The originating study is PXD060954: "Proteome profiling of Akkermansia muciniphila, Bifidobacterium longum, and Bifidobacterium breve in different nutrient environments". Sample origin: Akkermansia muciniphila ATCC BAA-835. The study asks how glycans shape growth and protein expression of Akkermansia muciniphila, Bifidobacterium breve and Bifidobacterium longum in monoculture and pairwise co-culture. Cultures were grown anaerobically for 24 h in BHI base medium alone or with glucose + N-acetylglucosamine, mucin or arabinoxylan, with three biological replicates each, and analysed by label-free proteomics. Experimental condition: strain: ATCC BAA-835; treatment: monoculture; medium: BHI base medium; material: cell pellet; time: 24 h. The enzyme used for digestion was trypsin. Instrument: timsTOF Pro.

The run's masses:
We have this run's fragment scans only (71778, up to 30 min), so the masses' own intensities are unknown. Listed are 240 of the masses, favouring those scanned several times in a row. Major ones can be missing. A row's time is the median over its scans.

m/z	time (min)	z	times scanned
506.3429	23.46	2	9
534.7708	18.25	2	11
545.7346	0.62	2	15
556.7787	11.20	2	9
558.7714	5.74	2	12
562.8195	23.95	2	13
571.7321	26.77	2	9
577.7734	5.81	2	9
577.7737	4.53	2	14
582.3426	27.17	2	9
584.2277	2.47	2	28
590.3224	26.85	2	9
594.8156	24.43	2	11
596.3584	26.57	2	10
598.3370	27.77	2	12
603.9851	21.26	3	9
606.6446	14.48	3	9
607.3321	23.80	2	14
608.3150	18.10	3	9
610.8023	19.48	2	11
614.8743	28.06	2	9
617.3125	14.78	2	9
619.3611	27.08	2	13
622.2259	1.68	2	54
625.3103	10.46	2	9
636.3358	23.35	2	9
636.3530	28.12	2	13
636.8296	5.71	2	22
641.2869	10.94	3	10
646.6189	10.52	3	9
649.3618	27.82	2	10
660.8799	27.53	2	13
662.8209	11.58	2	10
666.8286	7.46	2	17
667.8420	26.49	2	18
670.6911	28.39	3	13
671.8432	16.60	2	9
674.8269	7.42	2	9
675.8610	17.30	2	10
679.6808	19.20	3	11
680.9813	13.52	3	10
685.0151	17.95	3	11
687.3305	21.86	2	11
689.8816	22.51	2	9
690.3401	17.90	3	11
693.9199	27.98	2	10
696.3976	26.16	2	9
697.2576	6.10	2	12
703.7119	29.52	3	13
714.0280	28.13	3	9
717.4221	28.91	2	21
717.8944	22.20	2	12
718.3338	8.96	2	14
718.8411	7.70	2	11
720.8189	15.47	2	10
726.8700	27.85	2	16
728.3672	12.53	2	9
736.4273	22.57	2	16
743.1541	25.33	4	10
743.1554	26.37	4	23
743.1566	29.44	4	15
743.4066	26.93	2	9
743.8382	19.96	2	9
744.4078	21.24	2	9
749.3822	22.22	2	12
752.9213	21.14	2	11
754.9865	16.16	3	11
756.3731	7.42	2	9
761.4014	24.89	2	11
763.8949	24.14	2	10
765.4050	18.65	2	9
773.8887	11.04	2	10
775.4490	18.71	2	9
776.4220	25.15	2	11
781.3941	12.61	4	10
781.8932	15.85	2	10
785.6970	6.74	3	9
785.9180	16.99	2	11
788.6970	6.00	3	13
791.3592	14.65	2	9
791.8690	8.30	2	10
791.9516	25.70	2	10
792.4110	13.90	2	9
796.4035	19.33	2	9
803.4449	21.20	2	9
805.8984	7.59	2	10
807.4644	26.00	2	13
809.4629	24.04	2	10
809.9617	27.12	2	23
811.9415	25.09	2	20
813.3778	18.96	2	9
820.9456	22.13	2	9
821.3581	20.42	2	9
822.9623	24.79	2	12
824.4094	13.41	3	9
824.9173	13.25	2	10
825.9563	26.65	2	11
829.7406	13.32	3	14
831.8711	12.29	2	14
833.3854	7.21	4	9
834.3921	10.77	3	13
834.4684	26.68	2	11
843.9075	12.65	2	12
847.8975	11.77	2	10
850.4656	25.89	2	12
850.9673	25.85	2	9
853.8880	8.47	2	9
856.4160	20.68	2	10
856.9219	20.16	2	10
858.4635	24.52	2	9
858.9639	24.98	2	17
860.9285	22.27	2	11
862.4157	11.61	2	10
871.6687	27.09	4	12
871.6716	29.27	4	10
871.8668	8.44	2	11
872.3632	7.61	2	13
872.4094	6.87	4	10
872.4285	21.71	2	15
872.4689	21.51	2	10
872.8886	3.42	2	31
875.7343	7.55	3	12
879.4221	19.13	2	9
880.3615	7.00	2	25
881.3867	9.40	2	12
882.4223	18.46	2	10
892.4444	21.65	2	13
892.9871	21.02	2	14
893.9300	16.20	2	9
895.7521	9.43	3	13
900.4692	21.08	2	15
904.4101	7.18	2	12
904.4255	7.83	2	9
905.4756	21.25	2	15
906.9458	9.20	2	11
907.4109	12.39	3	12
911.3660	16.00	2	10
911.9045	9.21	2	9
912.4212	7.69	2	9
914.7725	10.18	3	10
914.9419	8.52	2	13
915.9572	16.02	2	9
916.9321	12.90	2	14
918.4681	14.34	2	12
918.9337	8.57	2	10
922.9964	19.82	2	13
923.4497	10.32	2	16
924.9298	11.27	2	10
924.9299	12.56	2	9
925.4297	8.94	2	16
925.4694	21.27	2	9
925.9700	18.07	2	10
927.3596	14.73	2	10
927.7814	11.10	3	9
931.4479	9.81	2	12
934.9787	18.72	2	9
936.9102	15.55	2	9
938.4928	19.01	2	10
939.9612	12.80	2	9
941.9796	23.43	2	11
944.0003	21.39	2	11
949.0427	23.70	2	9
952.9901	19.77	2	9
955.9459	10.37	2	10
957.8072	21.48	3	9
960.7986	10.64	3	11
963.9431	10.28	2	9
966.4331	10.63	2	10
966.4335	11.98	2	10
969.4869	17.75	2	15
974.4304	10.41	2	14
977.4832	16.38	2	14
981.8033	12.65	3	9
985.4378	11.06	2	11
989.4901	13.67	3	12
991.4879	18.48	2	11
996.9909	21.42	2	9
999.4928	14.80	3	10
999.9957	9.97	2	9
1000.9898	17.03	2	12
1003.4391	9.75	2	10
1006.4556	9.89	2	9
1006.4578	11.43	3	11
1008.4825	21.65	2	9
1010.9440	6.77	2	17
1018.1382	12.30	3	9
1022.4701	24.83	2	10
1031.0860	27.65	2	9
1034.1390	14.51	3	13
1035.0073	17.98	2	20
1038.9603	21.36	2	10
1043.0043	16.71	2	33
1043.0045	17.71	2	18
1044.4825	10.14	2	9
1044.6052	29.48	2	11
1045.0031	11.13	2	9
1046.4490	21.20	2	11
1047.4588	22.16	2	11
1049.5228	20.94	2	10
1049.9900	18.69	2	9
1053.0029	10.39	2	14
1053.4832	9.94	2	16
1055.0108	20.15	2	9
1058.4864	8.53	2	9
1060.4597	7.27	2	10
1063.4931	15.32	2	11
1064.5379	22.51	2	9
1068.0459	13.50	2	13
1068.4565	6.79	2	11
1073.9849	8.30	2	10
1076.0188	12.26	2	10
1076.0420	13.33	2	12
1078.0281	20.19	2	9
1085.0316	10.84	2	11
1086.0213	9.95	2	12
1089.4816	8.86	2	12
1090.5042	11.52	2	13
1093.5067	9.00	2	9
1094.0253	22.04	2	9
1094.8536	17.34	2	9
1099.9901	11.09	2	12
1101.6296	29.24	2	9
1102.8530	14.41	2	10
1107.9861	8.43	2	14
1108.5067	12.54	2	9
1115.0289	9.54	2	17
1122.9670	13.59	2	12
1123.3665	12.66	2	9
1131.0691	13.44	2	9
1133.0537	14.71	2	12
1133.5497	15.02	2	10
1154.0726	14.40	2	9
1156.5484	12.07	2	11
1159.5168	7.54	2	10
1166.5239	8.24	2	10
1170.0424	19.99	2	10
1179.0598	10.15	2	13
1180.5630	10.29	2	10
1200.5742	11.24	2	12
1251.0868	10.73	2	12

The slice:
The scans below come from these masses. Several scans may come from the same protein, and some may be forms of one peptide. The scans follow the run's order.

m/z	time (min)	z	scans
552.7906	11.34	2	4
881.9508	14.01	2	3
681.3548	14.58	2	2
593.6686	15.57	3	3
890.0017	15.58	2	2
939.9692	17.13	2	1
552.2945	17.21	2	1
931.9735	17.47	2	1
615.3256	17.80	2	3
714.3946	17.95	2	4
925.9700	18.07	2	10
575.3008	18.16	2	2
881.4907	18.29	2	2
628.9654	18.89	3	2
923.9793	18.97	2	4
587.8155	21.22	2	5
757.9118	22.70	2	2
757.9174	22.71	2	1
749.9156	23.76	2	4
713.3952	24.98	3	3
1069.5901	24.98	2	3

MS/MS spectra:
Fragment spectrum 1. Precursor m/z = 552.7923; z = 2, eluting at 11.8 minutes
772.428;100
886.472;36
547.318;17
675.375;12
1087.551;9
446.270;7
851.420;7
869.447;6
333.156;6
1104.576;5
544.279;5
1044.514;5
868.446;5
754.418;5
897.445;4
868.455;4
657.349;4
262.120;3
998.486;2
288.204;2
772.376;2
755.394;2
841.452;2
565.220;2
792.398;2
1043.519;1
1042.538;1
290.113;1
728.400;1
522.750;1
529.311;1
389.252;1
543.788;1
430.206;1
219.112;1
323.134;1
Identified fragments: 772.428 y7 | 886.472 y8 | 547.318 y5 | 675.375 y6 | 446.270 y4 | 869.447 y8-NH3 | 333.156 b3 | 1104.576 p | 544.279 p-NH3 2+ | 754.418 y7-H2O | 868.455 y8-H2O | 262.120 internal-FN | 288.204 y2 | 755.394 y7-NH3 | 529.311 y5-H2O | 389.252 y3 | 543.788 p-H2O 2+ | 430.206 b4 | 219.112 b2
Candidates:
1) AFNPQTGTIR: 99%

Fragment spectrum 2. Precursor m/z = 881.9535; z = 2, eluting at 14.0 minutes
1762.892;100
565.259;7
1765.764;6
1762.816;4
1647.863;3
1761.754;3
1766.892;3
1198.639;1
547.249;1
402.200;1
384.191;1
Identified fragments: 1762.892 p | 565.259 b5 | 1647.863 y15 | 1198.639 y11 | 547.249 b5-H2O | 402.200 b4 | 384.191 b4-H2O
Candidates:
1) DGTKYPEQATVVAIDR: 60%

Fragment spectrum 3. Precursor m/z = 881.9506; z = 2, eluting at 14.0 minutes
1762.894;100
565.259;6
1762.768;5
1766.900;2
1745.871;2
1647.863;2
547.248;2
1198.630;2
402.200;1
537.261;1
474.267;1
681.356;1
Identified fragments: 1762.894 p | 565.259 b5 | 1647.863 y15 | 547.248 b5-H2O | 1198.630 y11 | 402.200 b4 | 474.267 y4 | 681.356 y12 2+
Candidates:
1) DGTKYPEQATVVAIDR: 90%

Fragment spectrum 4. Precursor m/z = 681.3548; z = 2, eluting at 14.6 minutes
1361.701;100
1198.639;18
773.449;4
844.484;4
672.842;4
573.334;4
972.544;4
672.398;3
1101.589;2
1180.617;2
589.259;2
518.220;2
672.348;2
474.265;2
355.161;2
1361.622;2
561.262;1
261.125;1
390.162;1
Identified fragments: 1361.701 p | 1198.639 y11 | 773.449 y7 | 844.484 y8 | 672.842 p-NH3 2+ | 573.334 y5 | 972.544 y9 | 672.398 y6 | 1101.589 y10 | 1180.617 y11-H2O | 589.259 b5 | 518.220 b4 | 672.348 p-H2O 2+ | 474.265 y4 | 355.161 internal-PEQ | 561.262 a5 | 261.125 b2 | 390.162 b3
Candidates:
1) YPEQATVVAIDR: 99%

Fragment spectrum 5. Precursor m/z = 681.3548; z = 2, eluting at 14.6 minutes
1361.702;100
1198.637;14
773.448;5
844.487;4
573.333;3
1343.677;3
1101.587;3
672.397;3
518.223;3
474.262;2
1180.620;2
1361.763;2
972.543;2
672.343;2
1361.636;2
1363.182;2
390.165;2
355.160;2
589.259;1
The same precursor as scan 4 and at about the same time. Recurring here: that scan's y4, y5, y6, y7, y8, y9, y10 and y11.
Identified fragments: 1361.702 p | 1198.637 y11 | 773.448 y7 | 844.487 y8 | 573.333 y5 | 1101.587 y10 | 672.397 y6 | 518.223 b4 | 474.262 y4 | 1180.620 y11-H2O | 972.543 y9 | 672.343 p-H2O 2+ | 390.165 b3 | 355.160 internal-PEQ | 589.259 b5
Candidates:
1) YPEQATVVAIDR: 99%

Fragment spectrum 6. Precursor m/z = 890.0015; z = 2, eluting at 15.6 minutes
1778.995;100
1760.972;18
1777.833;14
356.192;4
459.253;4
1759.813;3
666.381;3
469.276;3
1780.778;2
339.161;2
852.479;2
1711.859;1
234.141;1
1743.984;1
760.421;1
Identified fragments: 1778.995 p | 356.192 b3 | 459.253 y4 | 469.276 b4 | 339.161 b3-NH3 | 234.141 y2 | 760.421 y7
Candidates:
1) QQVIPLKPDSLTPQSK: 90%

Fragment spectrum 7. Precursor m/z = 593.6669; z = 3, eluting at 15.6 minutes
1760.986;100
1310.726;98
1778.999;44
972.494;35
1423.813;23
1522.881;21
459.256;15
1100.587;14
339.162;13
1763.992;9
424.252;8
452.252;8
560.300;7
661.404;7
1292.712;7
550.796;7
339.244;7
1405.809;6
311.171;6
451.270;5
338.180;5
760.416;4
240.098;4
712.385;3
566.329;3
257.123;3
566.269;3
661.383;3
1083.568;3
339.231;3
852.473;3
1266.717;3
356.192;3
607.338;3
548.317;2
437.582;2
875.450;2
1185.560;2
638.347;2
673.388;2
The same neutral mass as scan 6, at another charge and at about the same time. Shared peaks include scan 6's b3, y4 and y7.
Identified fragments: 1310.726 y12 | 1778.999 p | 972.494 y9 | 1423.813 y13 | 1522.881 y14 | 459.256 y4 | 1100.587 y10 | 339.162 b3-NH3 | 452.252 b4-NH3 | 560.300 y5 | 661.404 b6-H2O | 1292.712 y12-H2O | 550.796 y10 2+ | 1405.809 y13-H2O | 451.270 b4-H2O | 338.180 b3-H2O | 760.416 y7 | 240.098 b2-NH3 | 566.329 b5 | 257.123 b2 | 1083.568 y10-NH3 | 356.192 b3 | 607.338 y11 2+ | 548.317 b5-H2O | 875.450 y8 | 638.347 internal-PLKPDS | 673.388 y6
Candidates:
1) QQVIPLKPDSLTPQSK: 90%

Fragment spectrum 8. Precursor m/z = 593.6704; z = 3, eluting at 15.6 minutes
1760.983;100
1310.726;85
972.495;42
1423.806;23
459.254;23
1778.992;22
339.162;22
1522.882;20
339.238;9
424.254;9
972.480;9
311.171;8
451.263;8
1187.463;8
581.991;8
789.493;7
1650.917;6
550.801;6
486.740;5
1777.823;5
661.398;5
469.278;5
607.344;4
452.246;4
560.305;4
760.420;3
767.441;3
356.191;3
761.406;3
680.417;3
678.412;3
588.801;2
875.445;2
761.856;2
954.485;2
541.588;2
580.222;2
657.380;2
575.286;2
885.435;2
Same neutral mass as scan 6, in a different charge state and at about the same time. Recurring here: that scan's b3, b4, y4 and y7.
Identified fragments: 1310.726 y12 | 972.495 y9 | 1423.806 y13 | 459.254 y4 | 1778.992 p | 339.162 b3-NH3 | 1522.882 y14 | 339.238 internal-PLK | 451.263 b4-H2O | 789.493 b7-H2O | 1650.917 y15 | 550.801 y10 2+ | 661.398 b6-H2O | 469.278 b4 | 607.344 y11 2+ | 452.246 b4-NH3 | 560.305 y5 | 760.420 y7 | 356.191 b3 | 875.445 y8 | 954.485 y9-H2O
Candidates:
1) QQVIPLKPDSLTPQSK: 99%

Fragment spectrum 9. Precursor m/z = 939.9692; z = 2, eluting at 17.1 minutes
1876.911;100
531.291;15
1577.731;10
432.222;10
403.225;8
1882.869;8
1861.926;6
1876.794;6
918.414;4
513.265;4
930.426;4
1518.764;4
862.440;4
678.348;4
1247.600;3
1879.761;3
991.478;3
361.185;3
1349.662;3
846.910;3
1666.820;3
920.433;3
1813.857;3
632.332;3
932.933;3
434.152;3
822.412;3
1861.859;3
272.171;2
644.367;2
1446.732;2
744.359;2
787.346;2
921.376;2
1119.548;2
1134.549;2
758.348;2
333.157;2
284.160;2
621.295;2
Identified fragments: 531.291 b5 | 432.222 b4 | 403.225 y4 | 1518.764 y13 | 862.440 y7 | 1247.600 y10 | 991.478 y8 | 361.185 b3 | 632.332 b6 | 644.367 y6 | 1119.548 y9 | 333.157 internal-NFA
Candidates:
1) VNFAVTQQEW[+31.9898]IQQAGK: 90%

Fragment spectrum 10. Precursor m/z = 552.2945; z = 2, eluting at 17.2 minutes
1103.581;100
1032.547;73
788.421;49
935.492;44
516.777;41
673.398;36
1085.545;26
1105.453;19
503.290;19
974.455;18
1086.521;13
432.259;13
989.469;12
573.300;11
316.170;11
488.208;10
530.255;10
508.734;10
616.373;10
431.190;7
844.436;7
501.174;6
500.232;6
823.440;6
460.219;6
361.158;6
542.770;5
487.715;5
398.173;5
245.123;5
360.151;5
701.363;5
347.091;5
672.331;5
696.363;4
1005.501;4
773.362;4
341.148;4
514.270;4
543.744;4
Identified fragments: 1103.581 p | 1032.547 y10 | 788.421 y8 | 935.492 y9 | 516.777 y10 2+ | 673.398 y7 | 503.290 y5 | 432.259 y4 | 316.170 b3 | 488.208 b5 | 616.373 y6 | 431.190 b4 | 460.219 a5 | 245.123 y2-NH3 | 360.151 internal-PFD | 672.331 b7
Candidates:
1) APFDGIAGISR: 99%

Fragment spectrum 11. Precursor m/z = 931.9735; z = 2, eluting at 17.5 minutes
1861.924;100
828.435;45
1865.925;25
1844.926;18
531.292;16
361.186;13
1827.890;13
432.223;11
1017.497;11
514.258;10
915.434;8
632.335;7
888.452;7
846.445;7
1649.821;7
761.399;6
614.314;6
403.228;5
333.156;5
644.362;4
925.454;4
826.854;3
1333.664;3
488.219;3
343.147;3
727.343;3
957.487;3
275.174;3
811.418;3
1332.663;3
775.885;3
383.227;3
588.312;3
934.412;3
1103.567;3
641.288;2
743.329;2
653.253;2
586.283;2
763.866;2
Against scan 9, the neutral mass is about 15.99 Da lighter. Shared peaks include that scan's b3, b4, b5, b6, y4 and y6. Moved by the same mass: scan 9's y7 to 846.445.
Identified fragments: 531.292 b5 | 361.186 b3 | 432.223 b4 | 1017.497 b9 | 514.258 b5-NH3 | 632.335 b6 | 888.452 b8 | 846.445 y7 | 1649.821 y14 | 403.228 y4 | 333.156 internal-NFA | 644.362 y6 | 1333.664 b11 13C | 957.487 y8-H2O | 275.174 y3 | 1332.663 b11
Candidates:
1) VNFAVTQQEW[+15.9949]IQQAGK: 90%

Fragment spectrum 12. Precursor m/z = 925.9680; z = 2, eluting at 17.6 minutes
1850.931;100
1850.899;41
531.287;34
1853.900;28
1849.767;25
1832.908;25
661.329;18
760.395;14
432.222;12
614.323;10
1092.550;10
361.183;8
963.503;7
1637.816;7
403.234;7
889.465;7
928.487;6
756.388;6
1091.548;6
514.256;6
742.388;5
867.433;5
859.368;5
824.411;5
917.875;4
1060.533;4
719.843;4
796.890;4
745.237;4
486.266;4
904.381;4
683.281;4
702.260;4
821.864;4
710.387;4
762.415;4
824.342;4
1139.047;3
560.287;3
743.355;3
Identified fragments: 1850.931 p | 531.287 b5 | 760.395 b7 | 432.222 b4 | 614.323 b6-H2O | 361.183 b3 | 963.503 y8 | 1637.816 y14 | 403.234 y4 | 1091.548 y9 | 514.256 b5-NH3 | 742.388 b7-H2O | 867.433 y15-H2O 2+
Candidates:
1) VNFAVTQQEW[+3.9949]IQQAGK: 35%

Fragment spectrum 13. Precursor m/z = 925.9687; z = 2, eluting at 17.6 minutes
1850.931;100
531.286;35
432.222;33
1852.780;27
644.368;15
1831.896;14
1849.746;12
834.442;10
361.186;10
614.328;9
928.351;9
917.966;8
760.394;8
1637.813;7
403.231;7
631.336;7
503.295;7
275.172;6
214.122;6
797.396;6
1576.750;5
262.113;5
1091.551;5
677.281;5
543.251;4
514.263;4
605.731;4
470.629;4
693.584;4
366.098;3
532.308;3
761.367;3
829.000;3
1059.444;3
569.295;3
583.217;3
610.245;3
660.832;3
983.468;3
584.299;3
Relative to scan 11, the neutral mass is about 12.01 Da lighter. Shared peaks include scan 11's b3, b4, b5, y3, y4 and y6. Moved by the same mass: scan 11's y7 to 834.442, y14 to 1637.813.
Identified fragments: 1850.931 p | 531.286 b5 | 432.222 b4 | 644.368 y6 | 834.442 y7 | 361.186 b3 | 614.328 b6-H2O | 760.394 b7 | 1637.813 y14 | 403.231 y4 | 503.295 a5 | 275.172 y3 | 214.122 b2 | 1576.750 b13 | 1091.551 y9 | 514.263 b5-NH3 | 660.832 y11 2+
Candidates:
1) VNFAVTQQEW[+3.9949]IQQAGK: 90%

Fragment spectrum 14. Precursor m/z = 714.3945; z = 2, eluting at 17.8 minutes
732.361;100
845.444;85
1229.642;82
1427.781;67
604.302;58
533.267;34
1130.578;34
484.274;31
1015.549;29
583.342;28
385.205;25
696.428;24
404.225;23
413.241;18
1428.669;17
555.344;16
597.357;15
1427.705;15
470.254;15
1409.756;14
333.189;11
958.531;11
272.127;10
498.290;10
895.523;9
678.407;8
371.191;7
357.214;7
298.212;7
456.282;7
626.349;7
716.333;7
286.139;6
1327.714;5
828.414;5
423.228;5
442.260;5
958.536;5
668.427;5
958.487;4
Identified fragments: 732.361 y7 | 845.444 y8 | 1229.642 y12 | 1427.781 p | 604.302 y6 | 533.267 y5 | 1130.578 y11 | 1015.549 y10 | 583.342 b6 | 385.205 internal-VDGL | 696.428 b7 | 404.225 y4 | 413.241 b4 | 470.254 b5 | 333.189 y3 | 958.531 y9 | 895.523 b9 | 678.407 b7-H2O | 371.191 internal-VVDG | 298.212 b3 | 286.139 internal-DGL | 828.414 y8-NH3 | 423.228 y8 2+
Candidates:
1) VVVDGLLQAEAASR: 99%

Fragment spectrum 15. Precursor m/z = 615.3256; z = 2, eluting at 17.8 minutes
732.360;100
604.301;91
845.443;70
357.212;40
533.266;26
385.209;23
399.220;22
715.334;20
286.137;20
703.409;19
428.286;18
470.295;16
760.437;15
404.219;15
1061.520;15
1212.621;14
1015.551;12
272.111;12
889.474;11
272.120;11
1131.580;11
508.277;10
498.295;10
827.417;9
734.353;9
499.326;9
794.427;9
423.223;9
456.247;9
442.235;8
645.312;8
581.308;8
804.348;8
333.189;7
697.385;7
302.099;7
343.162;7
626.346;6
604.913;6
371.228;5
Compared with scan 14, the neutral mass is about 198.14 Da lighter. Shared peaks include that scan's y3, y4, y5, y6, y7, y8, y8 2+ and y10. Shifted by that mass: that scan's b5 to 272.120 (b3 here), b6 to 385.209 (b4 here), b7 to 498.295 (b5 here), b9 to 697.385 (b7 here).
Identified fragments: 732.360 y7 | 604.301 y6 | 845.443 y8 | 357.212 a4 | 533.266 y5 | 385.209 b4 | 399.220 internal-DGLL | 715.334 y7-NH3 | 286.137 internal-DGL | 470.295 a5 | 404.219 y4 | 1015.551 y10 | 272.120 b3 | 508.277 y10 2+ | 498.295 b5 | 423.223 y8 2+ | 333.189 y3 | 697.385 b7 | 343.162 internal-AEAA | 626.346 b6
Candidates:
1) VDGLLQAEAASR: 99%

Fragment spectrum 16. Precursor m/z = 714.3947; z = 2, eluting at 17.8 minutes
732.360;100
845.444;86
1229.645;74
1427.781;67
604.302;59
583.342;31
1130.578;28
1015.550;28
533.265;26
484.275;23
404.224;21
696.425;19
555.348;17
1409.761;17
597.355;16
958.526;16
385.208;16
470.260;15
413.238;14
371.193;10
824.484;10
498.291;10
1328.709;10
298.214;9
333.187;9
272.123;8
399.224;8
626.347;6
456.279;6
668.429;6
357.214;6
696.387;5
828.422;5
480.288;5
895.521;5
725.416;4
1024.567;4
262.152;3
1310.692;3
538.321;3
The same precursor as scan 14 and at about the same time. Recurring here: scan 14's y5, y6, y7, y8, y9, y10, y11 and y12.
Identified fragments: 732.360 y7 | 845.444 y8 | 1229.645 y12 | 1427.781 p | 604.302 y6 | 583.342 b6 | 1130.578 y11 | 1015.550 y10 | 533.265 y5 | 404.224 y4 | 696.425 b7 | 555.348 a6 | 958.526 y9 | 385.208 internal-VDGL | 470.260 b5 | 413.238 b4 | 371.193 internal-VVDG | 824.484 b8 | 1328.709 y13 | 298.214 b3 | 333.187 y3 | 272.123 internal-VDG | 399.224 internal-DGLL | 668.429 a7 | 828.422 y8-NH3 | 895.521 b9 | 1024.567 b10 | 262.152 y2 | 1310.692 y13-H2O
Candidates:
1) VVVDGLLQAEAASR: 99%

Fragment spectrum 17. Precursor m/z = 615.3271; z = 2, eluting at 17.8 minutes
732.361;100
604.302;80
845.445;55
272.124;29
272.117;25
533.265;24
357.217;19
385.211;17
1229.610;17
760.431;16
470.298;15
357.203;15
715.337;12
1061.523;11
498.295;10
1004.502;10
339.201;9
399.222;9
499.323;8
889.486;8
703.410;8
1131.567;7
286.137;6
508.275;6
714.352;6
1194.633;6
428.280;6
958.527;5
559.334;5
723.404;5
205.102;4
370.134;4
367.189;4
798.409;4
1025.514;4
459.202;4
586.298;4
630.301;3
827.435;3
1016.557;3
The same precursor as scan 15 and at about the same time. Recurring here: that scan's b3, b4, b5, y5, y6, y7, y8 and y10 2+.
Identified fragments: 732.361 y7 | 604.302 y6 | 845.445 y8 | 272.124 b3 | 533.265 y5 | 385.211 b4 | 470.298 a5 | 715.337 y7-NH3 | 498.295 b5 | 399.222 internal-DGLL | 286.137 internal-DGL | 508.275 y10 2+ | 714.352 y7-H2O | 958.527 y9 | 586.298 y6-H2O | 827.435 y8-H2O
Candidates:
1) VDGLLQAEAASR: 99%

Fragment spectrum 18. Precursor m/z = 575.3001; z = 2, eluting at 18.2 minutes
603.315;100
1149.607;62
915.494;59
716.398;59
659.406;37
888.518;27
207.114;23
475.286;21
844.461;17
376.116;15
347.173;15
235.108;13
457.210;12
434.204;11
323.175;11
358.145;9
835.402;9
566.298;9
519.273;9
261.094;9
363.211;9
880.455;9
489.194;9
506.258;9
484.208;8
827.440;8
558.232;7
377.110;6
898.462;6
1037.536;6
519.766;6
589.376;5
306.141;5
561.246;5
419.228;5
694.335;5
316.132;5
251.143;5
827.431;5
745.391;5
Identified fragments: 603.315 y5 | 915.494 y8 | 716.398 y6 | 207.114 a2 | 844.461 y7 | 347.173 internal-FAQ | 235.108 b2 | 457.210 internal-PMEV | 434.204 b4 | 358.145 internal-PME | 566.298 p-H2O 2+ | 506.258 y4 | 898.462 y8-NH3 | 306.141 b3 | 827.431 y7-NH3
Candidates:
1) SFAQLPMEVK: 99%

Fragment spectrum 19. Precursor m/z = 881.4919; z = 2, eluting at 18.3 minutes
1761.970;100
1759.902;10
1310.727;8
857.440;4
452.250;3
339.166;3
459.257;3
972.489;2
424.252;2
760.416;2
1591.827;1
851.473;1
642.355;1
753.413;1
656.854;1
Compared with scan 7, the neutral mass is about 17.01 Da lighter. Recurring here: scan 7's y4, y7, y9 and y12.
Identified fragments: 1761.970 p | 1310.727 y12 | 857.440 y8-H2O | 452.250 b4 | 339.166 b3 | 459.257 y4 | 972.489 y9 | 424.252 a4 | 760.416 y7
Candidates:
1) [-17.0265]-QQVIPLKPDSLTPQSK: 90%

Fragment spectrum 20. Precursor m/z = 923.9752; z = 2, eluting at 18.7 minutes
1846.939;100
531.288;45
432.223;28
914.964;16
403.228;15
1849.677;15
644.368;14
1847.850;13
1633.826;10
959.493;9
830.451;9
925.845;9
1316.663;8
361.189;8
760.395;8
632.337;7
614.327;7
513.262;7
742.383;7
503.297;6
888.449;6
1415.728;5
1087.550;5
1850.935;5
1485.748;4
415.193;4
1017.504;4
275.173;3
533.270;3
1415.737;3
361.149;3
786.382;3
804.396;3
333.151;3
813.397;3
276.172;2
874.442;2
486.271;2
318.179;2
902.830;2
Compared with scan 13, this peptide measures about 3.99 Da lighter. Recurring here: scan 13's b3, b4, b5, b7, y3, y4 and y6. Shifted by that mass: scan 13's y7 to 830.451, y9 to 1087.550, y14 to 1633.826.
Identified fragments: 1846.939 p | 531.288 b5 | 432.223 b4 | 914.964 p-H2O 2+ | 403.228 y4 | 644.368 y6 | 1633.826 y14 | 959.493 y8 | 830.451 y7 | 1316.663 b11 | 361.189 b3 | 760.395 b7 | 632.337 b6 | 614.327 b6-H2O | 742.383 b7-H2O | 503.297 a5 | 888.449 b8 | 1415.728 y12 | 1087.550 y9 | 415.193 b4-NH3 | 1017.504 b9 | 275.173 y3 | 874.442 y15 2+ | 318.179 internal-FAV
Candidates:
1) VNFAVTQQEWIQQAGK: 99%

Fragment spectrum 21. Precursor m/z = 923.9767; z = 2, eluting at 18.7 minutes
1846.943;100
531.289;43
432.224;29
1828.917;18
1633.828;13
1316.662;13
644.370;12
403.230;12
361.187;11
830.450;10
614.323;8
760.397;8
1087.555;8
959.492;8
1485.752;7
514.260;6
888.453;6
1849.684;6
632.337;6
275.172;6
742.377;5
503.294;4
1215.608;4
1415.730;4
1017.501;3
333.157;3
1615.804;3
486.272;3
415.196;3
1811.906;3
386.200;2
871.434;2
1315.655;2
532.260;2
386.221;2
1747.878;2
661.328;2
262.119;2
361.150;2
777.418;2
Same precursor as scan 20 and at about the same time. The peaks in common include that scan's y3, y4, y6, y7, y8, y9, y12 and y14.
Identified fragments: 1846.943 p | 531.289 b5 | 432.224 b4 | 1633.828 y14 | 1316.662 b11 | 644.370 y6 | 403.230 y4 | 361.187 b3 | 830.450 y7 | 614.323 b6-H2O | 760.397 b7 | 1087.555 y9 | 959.492 y8 | 514.260 b5-NH3 | 888.453 b8 | 632.337 b6 | 275.172 y3 | 742.377 b7-H2O | 503.294 a5 | 1215.608 y10 | 1415.730 y12 | 1017.501 b9 | 333.157 internal-NFA | 1615.804 y14-H2O | 415.196 b4-NH3 | 386.200 y4-NH3 | 871.434 b8-NH3 | 1747.878 y15 | 262.119 internal-NF
Candidates:
1) VNFAVTQQEWIQQAGK: 99%

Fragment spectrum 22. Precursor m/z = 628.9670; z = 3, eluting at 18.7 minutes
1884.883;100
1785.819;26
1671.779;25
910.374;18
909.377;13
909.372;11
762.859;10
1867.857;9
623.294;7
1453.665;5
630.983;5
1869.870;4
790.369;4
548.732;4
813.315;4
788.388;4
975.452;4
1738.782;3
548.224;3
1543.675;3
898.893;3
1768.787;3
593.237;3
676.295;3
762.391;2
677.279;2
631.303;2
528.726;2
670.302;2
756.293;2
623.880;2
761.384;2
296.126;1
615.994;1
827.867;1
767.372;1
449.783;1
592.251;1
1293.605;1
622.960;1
Identified fragments: 1884.883 p | 1785.819 y15 | 1671.779 y14 | 762.859 y13 2+ | 623.294 p-NH3 3+ | 1453.665 y12 | 1738.782 b15 | 1768.787 y15-NH3 | 622.960 p-H2O 3+
Candidates:
1) VNFAVTQQEWIQQAGK plus a calcium ion in place of two protons (+37.947 Da), site not determined: 25%

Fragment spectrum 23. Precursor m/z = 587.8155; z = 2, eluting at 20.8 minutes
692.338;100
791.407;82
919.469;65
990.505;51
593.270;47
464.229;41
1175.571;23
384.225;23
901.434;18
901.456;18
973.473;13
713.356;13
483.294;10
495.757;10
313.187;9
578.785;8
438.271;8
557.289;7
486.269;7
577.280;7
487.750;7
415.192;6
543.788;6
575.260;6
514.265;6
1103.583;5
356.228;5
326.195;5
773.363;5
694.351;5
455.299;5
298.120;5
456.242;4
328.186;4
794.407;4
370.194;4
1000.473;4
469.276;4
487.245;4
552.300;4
Identified fragments: 692.338 y5 | 791.407 y6 | 919.469 y7 | 990.505 y8 | 593.270 y4 | 464.229 y3 | 384.225 b4 | 901.456 y7-H2O | 973.473 y8-NH3 | 483.294 b5 | 495.757 y8 2+ | 313.187 internal-LAQ | 543.788 y9-NH3 2+ | 575.260 y4-H2O | 514.265 internal-VVEW | 1103.583 y9 | 356.228 a4 | 455.299 a5 | 456.242 internal-QVVE | 328.186 internal-VVE | 487.245 y8-NH3 2+ | 552.300 y9 2+
Candidates:
1) ALAQVVEWMK: 99%

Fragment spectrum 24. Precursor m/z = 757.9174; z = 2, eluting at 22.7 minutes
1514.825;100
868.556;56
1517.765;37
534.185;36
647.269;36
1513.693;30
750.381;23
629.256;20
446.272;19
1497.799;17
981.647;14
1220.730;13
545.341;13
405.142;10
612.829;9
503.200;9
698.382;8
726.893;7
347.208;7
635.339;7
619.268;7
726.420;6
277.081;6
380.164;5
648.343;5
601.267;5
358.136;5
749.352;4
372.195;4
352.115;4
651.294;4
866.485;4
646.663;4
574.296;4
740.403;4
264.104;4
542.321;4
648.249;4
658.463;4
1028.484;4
Identified fragments: 1514.825 p | 868.556 y8 | 534.185 b4 | 647.269 b5 | 629.256 b5-H2O | 446.272 y4 | 981.647 y9 | 1220.730 y11-H2O | 545.341 y5 | 405.142 b3 | 347.208 y3 | 277.081 b2
Candidates:
1) M[+15.9949]EQELPLLVVATR: 99%

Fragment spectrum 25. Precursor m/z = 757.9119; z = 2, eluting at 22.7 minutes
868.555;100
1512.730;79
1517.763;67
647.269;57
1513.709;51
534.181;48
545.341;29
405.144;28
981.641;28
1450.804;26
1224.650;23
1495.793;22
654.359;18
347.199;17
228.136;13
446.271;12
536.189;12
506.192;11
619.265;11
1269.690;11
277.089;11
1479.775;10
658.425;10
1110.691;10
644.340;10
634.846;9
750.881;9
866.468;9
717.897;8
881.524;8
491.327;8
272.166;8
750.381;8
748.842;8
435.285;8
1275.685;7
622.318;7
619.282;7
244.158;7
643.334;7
Same precursor as scan 24 and at about the same time. Recurring here: scan 24's b3, b4, b5, y3, y4, y5, y8 and y9.
Identified fragments: 868.555 y8 | 647.269 b5 | 534.181 b4 | 545.341 y5 | 405.144 b3 | 981.641 y9 | 347.199 y3 | 446.271 y4 | 506.192 a4 | 277.089 b2 | 658.425 y6 | 1110.691 y10 | 491.327 y9 2+
Candidates:
1) M[+15.9949]EQELPLLVVATR: 99%

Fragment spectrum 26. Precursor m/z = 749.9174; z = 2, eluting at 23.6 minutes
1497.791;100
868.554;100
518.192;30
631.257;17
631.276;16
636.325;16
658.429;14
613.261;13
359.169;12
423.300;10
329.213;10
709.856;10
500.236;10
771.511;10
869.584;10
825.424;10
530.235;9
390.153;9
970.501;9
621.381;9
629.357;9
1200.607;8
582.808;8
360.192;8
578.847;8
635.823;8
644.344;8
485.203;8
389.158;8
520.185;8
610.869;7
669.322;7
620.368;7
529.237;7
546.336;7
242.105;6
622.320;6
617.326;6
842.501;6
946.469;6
Against scan 25, this peptide measures about 15.99 Da lighter. Shared peaks include that scan's y6 and y8. Moved by the same mass: scan 25's b4 to 518.192, b5 to 631.276.
Identified fragments: 868.554 y8 | 518.192 b4 | 631.276 b5 | 658.429 y6 | 613.261 b5-H2O | 423.300 internal-PLLV | 500.236 internal-EQEL | 771.511 y7 | 610.869 y11-H2O 2+
Candidates:
1) MEQELPLLVVATR: 90%

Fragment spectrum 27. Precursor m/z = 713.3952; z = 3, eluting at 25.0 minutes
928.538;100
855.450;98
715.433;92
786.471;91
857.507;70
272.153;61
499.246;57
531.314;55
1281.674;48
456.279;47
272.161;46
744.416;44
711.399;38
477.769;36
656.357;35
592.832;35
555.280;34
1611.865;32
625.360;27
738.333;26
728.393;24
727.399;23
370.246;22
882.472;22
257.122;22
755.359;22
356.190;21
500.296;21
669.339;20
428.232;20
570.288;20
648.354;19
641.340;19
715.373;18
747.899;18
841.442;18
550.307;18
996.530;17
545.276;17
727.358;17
Identified fragments: 928.538 y10 | 855.450 b9 | 715.433 y7 | 786.471 y8 | 857.507 y9 | 531.314 y5 | 1281.674 b13 | 456.279 b5 | 272.161 b3 | 656.357 b7 | 592.832 y12 2+ | 1611.865 y16 | 727.399 b8 | 257.122 internal-QQ | 356.190 internal-QVQ
Candidates:
1) LSALAAEAQVQQAAAALALAEK: 99%

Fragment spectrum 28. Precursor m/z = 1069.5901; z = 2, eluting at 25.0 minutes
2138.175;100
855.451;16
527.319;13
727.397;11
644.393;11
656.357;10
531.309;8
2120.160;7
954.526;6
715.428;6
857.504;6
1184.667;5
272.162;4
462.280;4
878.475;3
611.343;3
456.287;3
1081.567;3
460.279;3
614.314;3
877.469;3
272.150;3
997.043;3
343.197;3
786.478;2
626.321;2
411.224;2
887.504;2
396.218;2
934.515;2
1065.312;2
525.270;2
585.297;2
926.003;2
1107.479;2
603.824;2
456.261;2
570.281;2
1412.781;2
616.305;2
Same neutral mass as scan 27, at another charge and at about the same time. The peaks in common include that scan's b5, b7, b8, b9, y5, y7, y8 and y9.
Identified fragments: 2138.175 p | 855.451 b9 | 527.319 b6 | 727.397 b8 | 644.393 y6 | 656.357 b7 | 531.309 y5 | 954.526 b10 | 715.428 y7 | 857.504 y9 | 1184.667 y12 | 272.162 b3 | 456.287 b5 | 460.279 y4 | 877.469 y18 2+ | 343.197 internal-SALA | 786.478 y8
Candidates:
1) LSALAAEAQVQQAAAALALAEK: 99%

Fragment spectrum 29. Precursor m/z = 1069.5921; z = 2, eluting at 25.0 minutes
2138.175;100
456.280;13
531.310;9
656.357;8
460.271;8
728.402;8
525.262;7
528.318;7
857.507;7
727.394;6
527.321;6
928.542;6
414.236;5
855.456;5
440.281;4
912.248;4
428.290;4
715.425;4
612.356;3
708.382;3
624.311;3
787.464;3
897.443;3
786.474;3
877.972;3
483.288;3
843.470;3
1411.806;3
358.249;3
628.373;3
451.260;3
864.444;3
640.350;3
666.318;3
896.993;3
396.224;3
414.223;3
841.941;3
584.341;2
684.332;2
Same precursor as scan 28 and at about the same time. The peaks in common include scan 28's b7, b8, b9, y4, y5, y7, y8 and y9.
Identified fragments: 2138.175 p | 456.280 b5 | 531.310 y5 | 656.357 b7 | 460.271 y4 | 857.507 y9 | 727.394 b8 | 527.321 b6 | 928.542 y10 | 855.456 b9 | 715.425 y7 | 786.474 y8 | 1411.806 y14 | 841.941 y17 2+
Candidates:
1) LSALAAEAQVQQAAAALALAEK: 99%

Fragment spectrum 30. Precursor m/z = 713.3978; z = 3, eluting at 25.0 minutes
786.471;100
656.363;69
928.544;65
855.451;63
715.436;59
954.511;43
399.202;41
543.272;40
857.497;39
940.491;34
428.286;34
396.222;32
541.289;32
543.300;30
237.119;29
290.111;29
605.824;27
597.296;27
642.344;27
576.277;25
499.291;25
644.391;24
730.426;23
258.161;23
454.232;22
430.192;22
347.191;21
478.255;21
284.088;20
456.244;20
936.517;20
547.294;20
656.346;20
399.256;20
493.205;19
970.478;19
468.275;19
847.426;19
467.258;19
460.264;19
Same neutral mass as scan 29, at another charge and at about the same time. The peaks in common include scan 29's b7, b9, y7, y8, y9 and y10.
Identified fragments: 786.471 y8 | 656.363 b7 | 928.544 y10 | 855.451 b9 | 715.436 y7 | 954.511 b10 | 857.497 y9 | 644.391 y6 | 347.191 y3 | 936.517 b10-H2O
Candidates:
1) LSALAAEAQVQQAAAALALAEK: 90%

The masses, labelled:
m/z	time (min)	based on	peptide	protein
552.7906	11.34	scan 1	AFNPQTGTIR	Efflux transporter, RND family, MFP subunit (B2UMB3)
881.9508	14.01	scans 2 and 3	DGTKYPEQATVVAIDR	Efflux transporter, RND family, MFP subunit (B2UMB3)
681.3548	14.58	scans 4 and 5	YPEQATVVAIDR	Efflux transporter, RND family, MFP subunit (B2UMB3)
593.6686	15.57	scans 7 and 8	QQVIPLKPDSLTPQSK	Efflux transporter, RND family, MFP subunit (B2UMB3)
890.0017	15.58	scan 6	QQVIPLKPDSLTPQSK	Efflux transporter, RND family, MFP subunit (B2UMB3)
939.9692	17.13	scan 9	VNFAVTQQEW[+31.9898]IQQAGK	Efflux transporter, RND family, MFP subunit (B2UMB3)
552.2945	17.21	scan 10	APFDGIAGISR	Efflux transporter, RND family, MFP subunit (B2UMB3)
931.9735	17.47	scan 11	VNFAVTQQEW[+15.9949]IQQAGK	Efflux transporter, RND family, MFP subunit (B2UMB3)
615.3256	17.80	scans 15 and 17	VDGLLQAEAASR	Efflux transporter, RND family, MFP subunit (B2UMB3)
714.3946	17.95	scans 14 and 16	VVVDGLLQAEAASR	Efflux transporter, RND family, MFP subunit (B2UMB3)
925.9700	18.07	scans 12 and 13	VNFAVTQQEW[+3.9949]IQQAGK	Efflux transporter, RND family, MFP subunit (B2UMB3)
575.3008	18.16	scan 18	SFAQLPMEVK	dITP/XTP pyrophosphatase (B2UQQ6)
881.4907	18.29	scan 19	[-17.0265]-QQVIPLKPDSLTPQSK	Efflux transporter, RND family, MFP subunit (B2UMB3)
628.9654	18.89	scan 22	VNFAVTQQEWIQQAGK + a calcium ion in place of two protons (+37.947 Da) (site open) (only a guess)	Efflux transporter, RND family, MFP subunit (B2UMB3), if the peptide is right
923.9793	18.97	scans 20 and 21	VNFAVTQQEWIQQAGK	Efflux transporter, RND family, MFP subunit (B2UMB3)
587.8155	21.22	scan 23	ALAQVVEWMK	dITP/XTP pyrophosphatase (B2UQQ6)
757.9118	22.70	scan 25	M[+15.9949]EQELPLLVVATR	dITP/XTP pyrophosphatase (B2UQQ6)
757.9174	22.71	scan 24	M[+15.9949]EQELPLLVVATR	dITP/XTP pyrophosphatase (B2UQQ6)
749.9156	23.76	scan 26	MEQELPLLVVATR	dITP/XTP pyrophosphatase (B2UQQ6)
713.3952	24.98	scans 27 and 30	LSALAAEAQVQQAAAALALAEK	Efflux transporter, RND family, MFP subunit (B2UMB3)
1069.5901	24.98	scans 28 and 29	LSALAAEAQVQQAAAALALAEK	Efflux transporter, RND family, MFP subunit (B2UMB3)

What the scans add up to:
- Scans 1, 3, 4, 5, 6, 7, 8, 9, 10, 11, 13, 14, 15, 16, 17, 19, 20, 21, 27, 28, 29 and 30: 9 peptides of Efflux transporter, RND family, MFP subunit (Amuc_0219, B2UMB3). These scans cover residues 172-193, 202-212, 237-252, 270-295 and 366-395 of its 409 residues. Scans 2, 12 and 22 may belong here too.
- Scans 18, 23, 24, 25 and 26: 3 peptides of dITP/XTP pyrophosphatase (Amuc_0959, B2UQQ6). These scans cover residues 11-23, 183-192 and 201-210 of its 214 residues.